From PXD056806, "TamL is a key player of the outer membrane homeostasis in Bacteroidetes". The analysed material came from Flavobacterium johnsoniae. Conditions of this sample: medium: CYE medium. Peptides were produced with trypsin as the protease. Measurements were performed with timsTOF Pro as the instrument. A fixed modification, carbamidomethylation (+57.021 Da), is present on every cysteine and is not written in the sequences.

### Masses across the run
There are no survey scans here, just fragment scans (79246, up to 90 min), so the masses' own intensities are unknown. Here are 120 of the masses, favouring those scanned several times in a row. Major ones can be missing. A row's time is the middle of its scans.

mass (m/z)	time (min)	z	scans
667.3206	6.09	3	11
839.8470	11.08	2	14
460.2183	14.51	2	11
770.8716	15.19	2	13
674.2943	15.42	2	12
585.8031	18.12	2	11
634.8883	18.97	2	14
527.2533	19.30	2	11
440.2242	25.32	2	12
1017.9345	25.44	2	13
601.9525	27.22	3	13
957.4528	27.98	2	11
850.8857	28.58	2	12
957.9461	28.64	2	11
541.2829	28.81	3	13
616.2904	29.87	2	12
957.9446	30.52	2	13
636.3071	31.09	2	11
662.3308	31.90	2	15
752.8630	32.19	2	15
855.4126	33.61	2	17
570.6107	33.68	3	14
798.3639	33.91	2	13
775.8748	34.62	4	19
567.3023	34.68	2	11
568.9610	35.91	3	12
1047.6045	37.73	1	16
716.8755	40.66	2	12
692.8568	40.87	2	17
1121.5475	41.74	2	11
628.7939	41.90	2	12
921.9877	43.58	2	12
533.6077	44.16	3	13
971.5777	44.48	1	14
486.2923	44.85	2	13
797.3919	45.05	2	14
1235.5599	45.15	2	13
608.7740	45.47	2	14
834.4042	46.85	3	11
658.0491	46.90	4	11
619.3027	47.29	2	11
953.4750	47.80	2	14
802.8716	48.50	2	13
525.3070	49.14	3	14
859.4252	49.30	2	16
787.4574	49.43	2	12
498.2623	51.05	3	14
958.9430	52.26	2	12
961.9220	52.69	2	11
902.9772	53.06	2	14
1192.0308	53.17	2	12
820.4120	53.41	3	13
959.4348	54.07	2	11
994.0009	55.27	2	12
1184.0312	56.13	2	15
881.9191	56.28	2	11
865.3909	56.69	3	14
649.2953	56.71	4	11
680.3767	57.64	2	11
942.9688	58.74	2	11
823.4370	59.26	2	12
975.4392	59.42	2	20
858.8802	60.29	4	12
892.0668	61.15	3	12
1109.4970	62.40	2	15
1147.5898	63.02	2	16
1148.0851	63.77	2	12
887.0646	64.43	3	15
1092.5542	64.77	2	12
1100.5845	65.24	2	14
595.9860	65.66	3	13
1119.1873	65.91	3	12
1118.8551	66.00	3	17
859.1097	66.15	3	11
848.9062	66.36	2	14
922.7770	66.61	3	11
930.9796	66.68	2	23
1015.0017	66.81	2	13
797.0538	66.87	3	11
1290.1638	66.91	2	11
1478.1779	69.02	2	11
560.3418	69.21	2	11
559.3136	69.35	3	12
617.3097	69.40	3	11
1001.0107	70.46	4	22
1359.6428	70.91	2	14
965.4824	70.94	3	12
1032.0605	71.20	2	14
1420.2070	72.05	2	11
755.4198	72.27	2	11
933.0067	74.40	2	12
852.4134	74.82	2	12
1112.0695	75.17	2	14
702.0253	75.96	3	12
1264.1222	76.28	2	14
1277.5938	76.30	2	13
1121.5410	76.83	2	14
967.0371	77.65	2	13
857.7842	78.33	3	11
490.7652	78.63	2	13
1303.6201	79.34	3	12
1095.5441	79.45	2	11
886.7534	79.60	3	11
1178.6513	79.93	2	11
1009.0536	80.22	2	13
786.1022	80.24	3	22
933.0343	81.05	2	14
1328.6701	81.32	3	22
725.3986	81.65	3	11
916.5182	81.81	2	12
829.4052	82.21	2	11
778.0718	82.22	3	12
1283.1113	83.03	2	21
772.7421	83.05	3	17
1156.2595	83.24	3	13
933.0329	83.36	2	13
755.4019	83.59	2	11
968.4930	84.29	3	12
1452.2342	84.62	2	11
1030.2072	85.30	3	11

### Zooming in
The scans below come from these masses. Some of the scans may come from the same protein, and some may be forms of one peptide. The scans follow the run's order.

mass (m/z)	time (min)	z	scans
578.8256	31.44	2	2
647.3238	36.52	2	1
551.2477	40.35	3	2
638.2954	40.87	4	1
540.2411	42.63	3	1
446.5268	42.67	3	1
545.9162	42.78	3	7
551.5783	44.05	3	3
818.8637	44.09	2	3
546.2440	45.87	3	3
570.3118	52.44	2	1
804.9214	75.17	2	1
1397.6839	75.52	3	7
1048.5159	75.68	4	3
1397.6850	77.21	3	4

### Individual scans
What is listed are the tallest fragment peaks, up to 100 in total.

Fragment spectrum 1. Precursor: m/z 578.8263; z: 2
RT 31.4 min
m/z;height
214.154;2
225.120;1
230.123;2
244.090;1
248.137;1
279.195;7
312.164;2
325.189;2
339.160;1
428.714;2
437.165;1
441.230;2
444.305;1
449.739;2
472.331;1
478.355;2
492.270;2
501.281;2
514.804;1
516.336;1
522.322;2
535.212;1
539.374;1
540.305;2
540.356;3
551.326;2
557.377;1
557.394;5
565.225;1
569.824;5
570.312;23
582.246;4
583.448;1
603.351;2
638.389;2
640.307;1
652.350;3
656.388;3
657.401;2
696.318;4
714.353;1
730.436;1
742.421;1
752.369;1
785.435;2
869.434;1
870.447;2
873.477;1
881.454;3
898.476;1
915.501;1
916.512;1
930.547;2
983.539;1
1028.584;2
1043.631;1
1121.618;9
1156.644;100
Likeliest peptide: QLNEDLRIR
Confidence: 0.99
Alternatives: none
Annotation: 214.154 a2, 225.120 b2-NH3, 279.195 y4++, 339.160 b3-NH3, 444.305 y3, 449.739 y7-NH3++, 514.804 y8++, 539.374 y4-H2O, 540.356 y4-NH3, 557.394 y4, 569.824 p-H2O++, 570.312 p-NH3++, 582.246 b5-H2O, 696.318 b6-NH3, 869.434 b7, 898.476 y7-NH3, 915.501 y7, 916.512 y7 isotope, 1028.584 y8, 1156.644 p

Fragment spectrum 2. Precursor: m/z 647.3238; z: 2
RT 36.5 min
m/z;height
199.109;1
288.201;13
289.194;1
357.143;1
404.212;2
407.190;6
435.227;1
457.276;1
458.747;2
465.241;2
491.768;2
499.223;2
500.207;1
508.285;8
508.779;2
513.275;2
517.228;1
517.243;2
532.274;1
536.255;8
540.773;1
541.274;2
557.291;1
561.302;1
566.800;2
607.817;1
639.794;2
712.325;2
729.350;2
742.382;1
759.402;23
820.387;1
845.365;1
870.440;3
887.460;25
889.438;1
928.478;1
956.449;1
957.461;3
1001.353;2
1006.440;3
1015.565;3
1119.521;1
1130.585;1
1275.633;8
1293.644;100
Likeliest peptide: YDKQLNEDLR
Confidence: 0.99
Alternatives: none
Annotation: 288.201 y2, 407.190 b3, 435.227 y7-H2O++, 508.285 y8++, 517.243 b4-H2O, 532.274 y4, 557.291 y9-NH3++, 742.382 y6-NH3, 759.402 y6, 870.440 y7-NH3, 887.460 y7, 1006.440 b8, 1015.565 y8, 1119.521 b9, 1130.585 y9, 1293.644 p

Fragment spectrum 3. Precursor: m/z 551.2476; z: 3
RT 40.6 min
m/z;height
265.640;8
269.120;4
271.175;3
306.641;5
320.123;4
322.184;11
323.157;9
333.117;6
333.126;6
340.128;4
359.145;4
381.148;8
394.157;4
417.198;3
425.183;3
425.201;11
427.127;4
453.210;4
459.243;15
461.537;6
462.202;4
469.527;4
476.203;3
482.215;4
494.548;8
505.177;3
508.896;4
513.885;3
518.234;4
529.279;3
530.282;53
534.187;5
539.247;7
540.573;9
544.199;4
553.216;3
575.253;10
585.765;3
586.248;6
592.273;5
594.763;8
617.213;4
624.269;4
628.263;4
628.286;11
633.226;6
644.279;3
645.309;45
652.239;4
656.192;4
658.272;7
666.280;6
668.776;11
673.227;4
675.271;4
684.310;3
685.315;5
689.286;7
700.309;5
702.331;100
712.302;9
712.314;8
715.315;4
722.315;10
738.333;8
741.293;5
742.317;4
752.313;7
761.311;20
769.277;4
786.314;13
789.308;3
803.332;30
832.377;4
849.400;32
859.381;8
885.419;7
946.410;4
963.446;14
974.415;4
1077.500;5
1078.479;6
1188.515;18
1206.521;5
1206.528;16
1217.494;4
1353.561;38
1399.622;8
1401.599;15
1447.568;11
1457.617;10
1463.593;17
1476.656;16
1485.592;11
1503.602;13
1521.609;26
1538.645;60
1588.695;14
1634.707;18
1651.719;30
Likeliest peptide: IGQM[Oxidation]ENNFGDAHFR
Confidence: 0.99
Alternatives: none
Annotation: 271.175 a3, 320.123 int FGD, 322.184 y2, 323.157 y5++, 381.148 int GDAH, 425.201 y7++, 459.243 y3, 494.548 y12+++, 530.282 y4, 539.247 y9++, 575.253 b5, 594.763 y10-H2O++, 628.286 y5-NH3, 645.309 y5, 668.776 y11-NH3++, 684.310 y6-H2O, 685.315 y6-NH3, 689.286 b6, 702.331 y6, 761.311 y13-NH3++, 786.314 b7-NH3, 803.332 b7, 832.377 y7-NH3, 849.400 y7, 946.410 y8-NH3, 963.446 y8, 1077.500 y9, 1188.515 y10-H2O, 1206.528 y10, 1353.561 y11, 1463.593 y12-H2O, 1521.609 y13-NH3, 1538.645 y13, 1651.719 p

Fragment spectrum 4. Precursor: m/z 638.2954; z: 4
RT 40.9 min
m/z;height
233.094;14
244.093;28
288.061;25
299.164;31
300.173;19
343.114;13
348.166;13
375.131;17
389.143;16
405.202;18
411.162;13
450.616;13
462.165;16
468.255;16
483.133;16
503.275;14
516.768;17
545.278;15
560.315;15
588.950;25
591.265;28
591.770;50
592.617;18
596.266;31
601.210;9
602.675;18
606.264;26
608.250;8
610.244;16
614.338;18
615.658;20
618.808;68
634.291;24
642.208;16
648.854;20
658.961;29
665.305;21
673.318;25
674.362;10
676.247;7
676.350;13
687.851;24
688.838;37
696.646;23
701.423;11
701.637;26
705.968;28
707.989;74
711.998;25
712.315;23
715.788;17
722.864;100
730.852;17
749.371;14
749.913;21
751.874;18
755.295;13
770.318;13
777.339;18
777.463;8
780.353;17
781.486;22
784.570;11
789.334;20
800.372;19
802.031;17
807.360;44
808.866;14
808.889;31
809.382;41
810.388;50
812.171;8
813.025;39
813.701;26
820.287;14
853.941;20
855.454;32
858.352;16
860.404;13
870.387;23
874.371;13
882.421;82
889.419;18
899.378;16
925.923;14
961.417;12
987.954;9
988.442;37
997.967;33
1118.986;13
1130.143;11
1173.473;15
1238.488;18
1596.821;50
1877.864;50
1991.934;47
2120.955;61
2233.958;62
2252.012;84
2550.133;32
Likeliest peptide: IGQMENNFGDAHFRGSDNGNTIR
Confidence: 0.99
Alternatives: none
Annotation: 244.093 int GDA, 545.278 y10++, 560.315 y5, 618.808 y11++, 674.362 y6, 722.864 y13++, 770.318 b7-NH3, 800.372 b14-H2O++, 808.889 y15++, 809.382 b14++, 813.025 y22+++, 882.421 y16++, 987.954 y18-NH3++, 1877.864 y17, 1991.934 y18, 2120.955 y19, 2233.958 y20-H2O, 2252.012 y20

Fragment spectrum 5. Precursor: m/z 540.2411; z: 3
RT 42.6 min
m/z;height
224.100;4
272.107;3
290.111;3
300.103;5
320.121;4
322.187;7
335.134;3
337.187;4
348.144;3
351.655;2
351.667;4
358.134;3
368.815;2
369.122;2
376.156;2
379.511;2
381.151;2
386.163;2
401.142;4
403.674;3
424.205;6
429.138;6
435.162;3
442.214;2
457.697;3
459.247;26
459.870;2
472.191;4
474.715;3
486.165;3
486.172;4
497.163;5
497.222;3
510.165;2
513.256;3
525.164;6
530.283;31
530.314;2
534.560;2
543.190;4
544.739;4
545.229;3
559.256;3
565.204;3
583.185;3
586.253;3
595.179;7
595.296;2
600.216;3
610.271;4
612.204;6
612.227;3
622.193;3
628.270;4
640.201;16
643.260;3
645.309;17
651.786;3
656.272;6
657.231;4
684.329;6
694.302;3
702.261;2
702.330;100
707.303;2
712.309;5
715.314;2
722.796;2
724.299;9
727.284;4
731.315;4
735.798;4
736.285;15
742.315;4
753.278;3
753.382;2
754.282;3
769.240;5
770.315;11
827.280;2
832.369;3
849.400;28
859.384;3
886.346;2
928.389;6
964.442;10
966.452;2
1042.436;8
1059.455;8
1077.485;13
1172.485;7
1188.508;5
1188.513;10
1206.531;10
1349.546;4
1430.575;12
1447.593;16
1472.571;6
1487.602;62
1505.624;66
Compared with scan 3, this peptide measures about 33.02 Da lighter. Recurring here: scan 3's y2, y3, y4, y5, y6, y7, y9 and y10. Moved by the same mass: that scan's b6 to 656.272, b7 to 770.315, y13 to 1505.624.
Likeliest peptide: IGQ[Ammonia-loss]MENNFGDAHFR
Confidence: 0.70
Alternatives: none
Annotation: 300.103 int GQ[Ammonia-loss]M, 322.187 y2, 351.667 y6++, 358.134 int ENN, 381.151 int GDAH, 442.214 y3-NH3, 459.247 y3, 486.165 int Q[Ammonia-loss]MEN, 513.256 y4-NH3, 530.283 y4, 534.560 p-NH3+++, 645.309 y5, 656.272 b6, 684.329 y6-H2O, 702.330 y6, 722.796 b13++, 742.315 a7, 753.278 b7-NH3, 770.315 b7, 832.369 y7-NH3, 849.400 y7, 1077.485 y9, 1188.513 y10-H2O, 1206.531 y10, 1430.575 y12-H2O, 1487.602 y13-H2O, 1505.624 y13

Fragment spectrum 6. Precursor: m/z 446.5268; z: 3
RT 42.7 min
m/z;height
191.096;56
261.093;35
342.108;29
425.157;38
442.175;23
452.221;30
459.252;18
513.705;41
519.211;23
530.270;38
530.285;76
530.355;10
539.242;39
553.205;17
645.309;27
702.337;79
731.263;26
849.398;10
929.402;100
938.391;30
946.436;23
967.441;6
Against scan 3, this peptide measures about 314.16 Da lighter. Recurring here: scan 3's y3, y4, y5, y6, y7 and y9++. Shifted by that mass: scan 3's b5 to 261.093 (b2 here).
Likeliest peptide: MENNFGDAHFR
Confidence: 0.99
Alternatives: none
Annotation: 261.093 b2, 459.252 y3, 530.285 y4, 539.242 y9++, 645.309 y5, 702.337 y6, 849.398 y7

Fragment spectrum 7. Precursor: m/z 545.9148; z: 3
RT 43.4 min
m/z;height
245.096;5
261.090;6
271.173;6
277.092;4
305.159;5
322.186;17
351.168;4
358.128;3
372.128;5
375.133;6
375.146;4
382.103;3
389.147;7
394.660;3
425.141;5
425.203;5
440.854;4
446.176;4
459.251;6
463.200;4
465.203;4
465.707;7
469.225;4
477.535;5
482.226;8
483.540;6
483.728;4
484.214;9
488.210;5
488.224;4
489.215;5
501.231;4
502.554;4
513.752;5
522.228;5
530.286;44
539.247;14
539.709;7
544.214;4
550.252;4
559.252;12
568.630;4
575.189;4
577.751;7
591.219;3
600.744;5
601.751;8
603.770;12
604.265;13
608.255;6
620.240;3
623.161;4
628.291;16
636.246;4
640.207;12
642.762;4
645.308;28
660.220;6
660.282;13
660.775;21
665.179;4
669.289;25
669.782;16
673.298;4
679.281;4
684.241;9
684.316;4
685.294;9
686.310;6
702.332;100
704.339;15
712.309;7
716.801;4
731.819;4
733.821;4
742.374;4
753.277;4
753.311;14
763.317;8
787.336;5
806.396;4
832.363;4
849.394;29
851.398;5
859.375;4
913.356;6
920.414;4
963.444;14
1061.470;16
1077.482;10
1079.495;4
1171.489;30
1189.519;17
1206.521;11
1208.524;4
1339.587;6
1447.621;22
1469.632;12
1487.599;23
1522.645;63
Relative to scan 3, this peptide measures about 16.00 Da lighter. Shared peaks include that scan's y5, y6, y7, y7++, y8, y9, y9++ and y10. Shifted by that mass, divided by the ion's charge: scan 3's b5 to 559.252, b6 to 673.298, b7 to 787.336, y12+++ to 489.215, y13 to 1522.645.
Likeliest peptide: IGQMENNFGDAHFR
Confidence: 0.99
Alternatives: none
Annotation: 261.090 int ME, 271.173 a3, 305.159 y2-NH3, 322.186 y2, 375.133 int MEN, 389.147 int QME, 425.203 y7++, 459.251 y3, 482.226 y8++, 489.215 y12+++, 530.286 y4, 539.247 y9++, 559.252 b5, 603.770 y10++, 628.291 y5-NH3, 645.308 y5, 660.282 y11-H2O++, 660.775 y11-NH3++, 669.289 y11++, 673.298 b6, 684.316 y6-H2O, 685.294 y6-NH3, 702.332 y6, 753.311 y13-NH3++, 787.336 b7, 832.363 y7-NH3, 849.394 y7, 963.444 y8, 1077.482 y9, 1189.519 y10-NH3, 1206.521 y10, 1447.621 y12-H2O, 1522.645 y13

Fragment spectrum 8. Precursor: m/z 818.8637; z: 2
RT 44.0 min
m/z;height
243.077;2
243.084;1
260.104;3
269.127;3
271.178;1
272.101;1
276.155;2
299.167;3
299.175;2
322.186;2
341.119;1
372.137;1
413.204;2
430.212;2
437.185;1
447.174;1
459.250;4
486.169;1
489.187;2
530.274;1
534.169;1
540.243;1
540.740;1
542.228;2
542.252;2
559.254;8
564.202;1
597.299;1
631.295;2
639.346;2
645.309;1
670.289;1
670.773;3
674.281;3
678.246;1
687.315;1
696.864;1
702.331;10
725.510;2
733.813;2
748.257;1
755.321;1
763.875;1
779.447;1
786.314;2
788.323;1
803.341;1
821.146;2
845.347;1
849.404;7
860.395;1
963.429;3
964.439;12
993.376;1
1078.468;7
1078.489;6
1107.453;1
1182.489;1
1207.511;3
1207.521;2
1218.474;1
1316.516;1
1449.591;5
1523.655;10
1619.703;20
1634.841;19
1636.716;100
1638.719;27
Against scan 7, this peptide measures about 0.99 Da heavier. Shared peaks include that scan's b5, y2, y3, y4, y5, y6, y7 and y8. Moved by the same mass: that scan's b6 to 674.281, b7 to 788.323, y9 to 1078.468, y10 to 1207.511.
Likeliest peptide: IGQMEN[Deamidated]NFGDAHFR
Confidence: 0.75
Alternatives: IGQMENN[Deamidated]FGDAHFR, probability 0.25
The fragments leave the site open.
Annotation for the first candidate: 271.178 a3, 299.175 b3, 322.186 y2, 430.212 b4, 459.250 y3, 530.274 y4, 542.228 b5-NH3, 559.254 b5, 645.309 y5, 674.281 b6, 702.331 y6, 733.813 y12++, 788.323 b7, 849.404 y7, 963.429 y8, 1078.468 y9, 1107.453 b10, 1207.511 y10, 1449.591 y12-NH3, 1636.716 p

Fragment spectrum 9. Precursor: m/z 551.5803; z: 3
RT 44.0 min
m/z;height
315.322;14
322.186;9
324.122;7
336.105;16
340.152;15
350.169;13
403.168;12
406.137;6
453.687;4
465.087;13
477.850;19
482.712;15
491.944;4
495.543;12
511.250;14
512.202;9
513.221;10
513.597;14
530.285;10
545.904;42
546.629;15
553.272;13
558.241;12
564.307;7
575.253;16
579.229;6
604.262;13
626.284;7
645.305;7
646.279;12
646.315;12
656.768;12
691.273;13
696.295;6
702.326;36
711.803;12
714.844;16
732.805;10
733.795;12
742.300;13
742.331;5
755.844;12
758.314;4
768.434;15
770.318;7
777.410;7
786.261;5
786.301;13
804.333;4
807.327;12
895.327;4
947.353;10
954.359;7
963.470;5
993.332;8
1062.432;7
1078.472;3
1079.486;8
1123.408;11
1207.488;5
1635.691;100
Against scan 3, the neutral mass is about 1.00 Da heavier. Shared peaks include that scan's b5, y2, y4, y5 and y6. Moved by the same mass: scan 3's b7 to 804.333.
Likeliest peptide: IGQM[Oxidation]ENN[Deamidated]FGDAHFR
Confidence: 0.55
Alternatives: IGQM[Oxidation]EN[Deamidated]NFGDAHFR, probability 0.35
The fragments leave the site open.
Annotation for the first candidate: 322.186 y2, 482.712 y8++, 511.250 b5-CH4SO, 530.285 y4, 545.904 p-NH3+++, 575.253 b5, 604.262 y10++, 645.305 y5, 702.326 y6, 732.805 y12-H2O++, 770.318 y13++, 786.301 b7-H2O, 804.333 b7, 1078.472 y9

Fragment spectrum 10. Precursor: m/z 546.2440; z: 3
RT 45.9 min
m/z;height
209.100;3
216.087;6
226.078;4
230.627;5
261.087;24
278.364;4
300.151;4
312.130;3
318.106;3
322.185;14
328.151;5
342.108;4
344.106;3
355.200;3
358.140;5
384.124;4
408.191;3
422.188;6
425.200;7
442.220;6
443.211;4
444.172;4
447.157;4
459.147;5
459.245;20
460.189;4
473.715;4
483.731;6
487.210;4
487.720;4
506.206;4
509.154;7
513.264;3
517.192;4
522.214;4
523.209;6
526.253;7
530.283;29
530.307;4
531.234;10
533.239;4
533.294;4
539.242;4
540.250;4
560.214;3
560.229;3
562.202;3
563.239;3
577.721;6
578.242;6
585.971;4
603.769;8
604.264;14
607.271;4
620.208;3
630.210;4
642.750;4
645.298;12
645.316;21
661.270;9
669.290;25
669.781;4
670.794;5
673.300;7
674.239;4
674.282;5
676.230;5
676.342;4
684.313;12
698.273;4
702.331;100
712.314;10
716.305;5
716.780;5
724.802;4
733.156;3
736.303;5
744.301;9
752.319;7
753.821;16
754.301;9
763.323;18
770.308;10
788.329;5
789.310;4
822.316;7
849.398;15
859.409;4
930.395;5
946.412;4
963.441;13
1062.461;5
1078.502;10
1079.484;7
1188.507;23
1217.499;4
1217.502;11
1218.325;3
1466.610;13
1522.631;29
Relative to scan 7, the neutral mass is about 0.99 Da heavier. Shared peaks include scan 7's y5, y6, y7, y7++, y8, y9++, y10++ and y11++. Moved by the same mass: scan 7's b5 to 560.229, b6 to 674.282, b7 to 788.329.
Likeliest peptide: IGQ[Deamidated]MENNFGDAHFR
Confidence: 0.90
Alternatives: none
Annotation: 261.087 int Q[Deamidated]M, 300.151 b3, 322.185 y2, 425.200 y7++, 442.220 y3-NH3, 447.157 int GQ[Deamidated]ME, 459.245 y3, 473.715 y8-NH3++, 513.264 y4-NH3, 530.283 y4, 539.242 y9++, 540.250 p-H2O+++, 560.229 b5, 603.769 y10++, 645.316 y5, 669.290 y11++, 674.282 b6, 684.313 y6-H2O, 702.331 y6, 724.802 y12-H2O++, 753.821 y13-NH3++, 770.308 b7-H2O, 788.329 b7, 849.398 y7, 946.412 y8-NH3, 963.441 y8, 1188.507 y10-H2O, 1466.610 y12

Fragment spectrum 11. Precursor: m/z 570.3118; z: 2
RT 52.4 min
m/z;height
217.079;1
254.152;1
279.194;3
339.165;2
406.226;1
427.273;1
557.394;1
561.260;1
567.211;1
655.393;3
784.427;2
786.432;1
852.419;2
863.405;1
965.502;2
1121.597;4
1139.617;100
Likeliest peptide: [Gln->pyro-Glu]-QLNEDLRIR
Confidence: 0.90
Alternatives: none
Annotation: 279.194 y4++, 339.165 b3, 427.273 y3-NH3, 655.393 y5-NH3, 784.427 y6-NH3, 852.419 b7, 965.502 b8, 1139.617 p

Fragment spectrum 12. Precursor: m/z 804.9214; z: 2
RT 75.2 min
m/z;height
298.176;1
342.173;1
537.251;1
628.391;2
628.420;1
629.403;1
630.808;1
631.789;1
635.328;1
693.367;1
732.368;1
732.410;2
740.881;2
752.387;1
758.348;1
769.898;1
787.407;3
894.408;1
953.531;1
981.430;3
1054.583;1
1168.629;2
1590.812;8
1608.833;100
Likeliest peptide: AGPNTNTTHSPSILAK
Confidence: 0.90
Alternatives: none
Annotation: 537.251 b6-H2O, 628.391 y6, 630.808 b13-H2O++, 635.328 y12++, 732.368 y14-NH3++, 740.881 y14++, 894.408 b9, 953.531 y9, 981.430 b10, 1054.583 y10, 1168.629 y11

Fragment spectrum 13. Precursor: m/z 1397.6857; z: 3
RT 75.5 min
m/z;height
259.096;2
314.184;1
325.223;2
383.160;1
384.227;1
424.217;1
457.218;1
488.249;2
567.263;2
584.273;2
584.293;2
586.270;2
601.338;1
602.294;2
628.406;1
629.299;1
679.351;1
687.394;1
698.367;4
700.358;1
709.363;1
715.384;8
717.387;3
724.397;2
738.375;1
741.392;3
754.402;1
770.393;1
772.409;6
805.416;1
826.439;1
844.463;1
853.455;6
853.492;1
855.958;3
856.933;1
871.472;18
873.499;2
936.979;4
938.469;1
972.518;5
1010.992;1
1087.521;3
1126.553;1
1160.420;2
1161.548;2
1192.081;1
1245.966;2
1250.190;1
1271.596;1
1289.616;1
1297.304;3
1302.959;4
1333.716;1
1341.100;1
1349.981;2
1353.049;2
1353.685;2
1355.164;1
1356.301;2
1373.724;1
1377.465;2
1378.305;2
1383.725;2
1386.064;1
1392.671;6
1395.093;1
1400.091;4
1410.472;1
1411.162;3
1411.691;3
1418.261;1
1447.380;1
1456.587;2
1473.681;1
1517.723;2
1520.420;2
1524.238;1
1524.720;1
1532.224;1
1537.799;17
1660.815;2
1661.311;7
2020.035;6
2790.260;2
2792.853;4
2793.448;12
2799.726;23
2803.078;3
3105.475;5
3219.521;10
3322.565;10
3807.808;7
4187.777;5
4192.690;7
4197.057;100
Likeliest peptide: NGLVSMLGVTNGNLN[Deamidated]QSNEEVFYTAGPNTNTTHSPSILAK
Confidence: 0.35
Alternatives: NGLVSMLGVTNGNLNQ[Deamidated]SNEEVFYTAGPNTNTTHSPSILAK, probability 0.30; NGLVSMLGVTNGNLNQSN[Deamidated]EEVFYTAGPNTNTTHSPSILAK, probability 0.10; NGLVSMLGVTN[Deamidated]GNLNQSNEEVFYTAGPNTNTTHSPSILAK, probability 0.05
The fragments leave the site open.
Annotation for the first candidate: 384.227 b4, 584.293 b6-H2O, 602.294 b6, 628.406 y6, 698.367 b7-NH3, 715.384 b7, 754.402 b8-H2O, 772.409 b8, 853.455 b9-H2O, 871.472 b9, 936.979 y18++, 972.518 b10, 1126.553 b12-NH3, 1289.616 y24++, 1302.959 y37+++, 1353.685 b14-NH3, 1383.725 y13, 1411.162 y26++, 1524.720 y28++, 1537.799 y15, 1660.815 y31++, 1661.311 y31++ isotope, 2020.035 y19, 2790.260 b27-H2O, 3105.475 y29, 3219.521 y30, 3322.565 b32-NH3, 3807.808 y36

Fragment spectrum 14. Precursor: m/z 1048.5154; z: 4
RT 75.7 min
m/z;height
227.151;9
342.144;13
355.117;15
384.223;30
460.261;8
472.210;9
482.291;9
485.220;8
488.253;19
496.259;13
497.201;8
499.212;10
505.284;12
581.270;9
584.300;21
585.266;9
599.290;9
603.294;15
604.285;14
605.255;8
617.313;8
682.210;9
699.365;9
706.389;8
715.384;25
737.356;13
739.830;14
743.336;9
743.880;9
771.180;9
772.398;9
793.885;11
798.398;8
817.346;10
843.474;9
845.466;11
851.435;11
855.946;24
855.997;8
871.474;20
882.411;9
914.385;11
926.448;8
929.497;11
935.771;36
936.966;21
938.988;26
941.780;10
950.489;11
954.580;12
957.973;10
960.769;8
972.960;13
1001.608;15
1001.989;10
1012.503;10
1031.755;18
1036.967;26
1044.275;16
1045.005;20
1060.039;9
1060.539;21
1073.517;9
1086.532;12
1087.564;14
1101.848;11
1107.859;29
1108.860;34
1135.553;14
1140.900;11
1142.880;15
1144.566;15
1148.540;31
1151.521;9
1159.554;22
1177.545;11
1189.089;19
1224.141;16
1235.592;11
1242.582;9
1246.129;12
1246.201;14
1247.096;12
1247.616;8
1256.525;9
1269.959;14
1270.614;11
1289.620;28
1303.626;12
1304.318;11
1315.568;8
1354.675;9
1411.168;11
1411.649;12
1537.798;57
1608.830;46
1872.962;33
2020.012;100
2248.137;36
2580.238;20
Likeliest peptide: NGLVSMLGVTN[Deamidated]GNLNQSNEEVFYTAGPNTNTTHSPSILAK
Confidence: 0.55
Alternatives: NGLVSMLGVTNGNLN[Deamidated]QSNEEVFYTAGPNTNTTHSPSILAK, probability 0.15; NGLVSMLGVTNGNLNQ[Deamidated]SNEEVFYTAGPNTNTTHSPSILAK, probability 0.05
The fragments leave the site open.
Annotation for the first candidate: 384.223 b4, 585.266 b6-NH3, 715.384 b7, 772.398 b8, 843.474 a9, 871.474 b9, 936.966 y18++, 1001.989 y19-NH3++, 1044.275 p-NH3++++, 1060.039 y20++, 1060.539 y20++ isotope, 1087.564 b11, 1144.566 b12, 1159.554 y33+++, 1189.089 y22++, 1246.129 y23++, 1269.959 y36+++, 1289.620 y24++, 1354.675 b14-NH3, 1537.798 y15, 1608.830 y16, 1872.962 y18, 2020.012 y19, 2248.137 y21

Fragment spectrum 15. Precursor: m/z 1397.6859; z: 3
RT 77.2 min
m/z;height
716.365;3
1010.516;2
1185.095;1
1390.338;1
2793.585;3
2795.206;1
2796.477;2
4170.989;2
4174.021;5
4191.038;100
Likeliest peptide: N[Deamidated]GLVSMLGVTNGNLNQSNEEVFYTAGPNTNTTHSPSILAK
Confidence: 0.45
Alternatives: none
Annotation: 716.365 b7, 1010.516 y19++, 4191.038 p

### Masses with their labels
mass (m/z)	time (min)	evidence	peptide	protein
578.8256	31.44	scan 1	QLNEDLRIR	Porin (A5FJ03)
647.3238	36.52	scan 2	YDKQLNEDLR	Porin (A5FJ03)
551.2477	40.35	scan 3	IGQM[Oxidation]ENNFGDAHFR	Porin (A5FJ03)
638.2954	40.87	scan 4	IGQMENNFGDAHFRGSDNGNTIR	Porin (A5FJ03)
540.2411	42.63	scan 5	IGQ[Ammonia-loss]MENNFGDAHFR (uncertain)	Porin (A5FJ03), if the peptide is right
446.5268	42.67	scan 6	MENNFGDAHFR	Porin (A5FJ03)
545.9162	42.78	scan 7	IGQMENNFGDAHFR	Porin (A5FJ03)
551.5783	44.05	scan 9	IGQM[Oxidation]ENN[Deamidated]FGDAHFR (site uncertain)	Porin (A5FJ03)
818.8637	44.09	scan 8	IGQMEN[Deamidated]NFGDAHFR (site uncertain)	Porin (A5FJ03)
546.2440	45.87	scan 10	IGQ[Deamidated]MENNFGDAHFR	Porin (A5FJ03)
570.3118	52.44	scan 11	[Gln->pyro-Glu]-QLNEDLRIR	Porin (A5FJ03)
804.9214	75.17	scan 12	AGPNTNTTHSPSILAK	Porin (A5FJ03)
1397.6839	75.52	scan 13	NGLVSMLGVTNGNLN[Deamidated]QSNEEVFYTAGPNTNTTHSPSILAK (only a guess)	Porin (A5FJ03), if the peptide is right
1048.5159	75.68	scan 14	NGLVSMLGVTN[Deamidated]GNLNQSNEEVFYTAGPNTNTTHSPSILAK (uncertain)	Porin (A5FJ03), if the peptide is right
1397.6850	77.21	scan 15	N[Deamidated]GLVSMLGVTNGNLNQSNEEVFYTAGPNTNTTHSPSILAK (only a guess)	Porin (A5FJ03), if the peptide is right

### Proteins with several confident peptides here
- Scans 1, 2, 3, 4, 6, 7, 8, 9, 10, 11 and 12: 6 peptides of Porin (Fjoh_1779, A5FJ03). These scans cover residues 168-190, 239-254 and 257-268 of its 483 residues. Scans 5, 13, 14 and 15 may belong here too.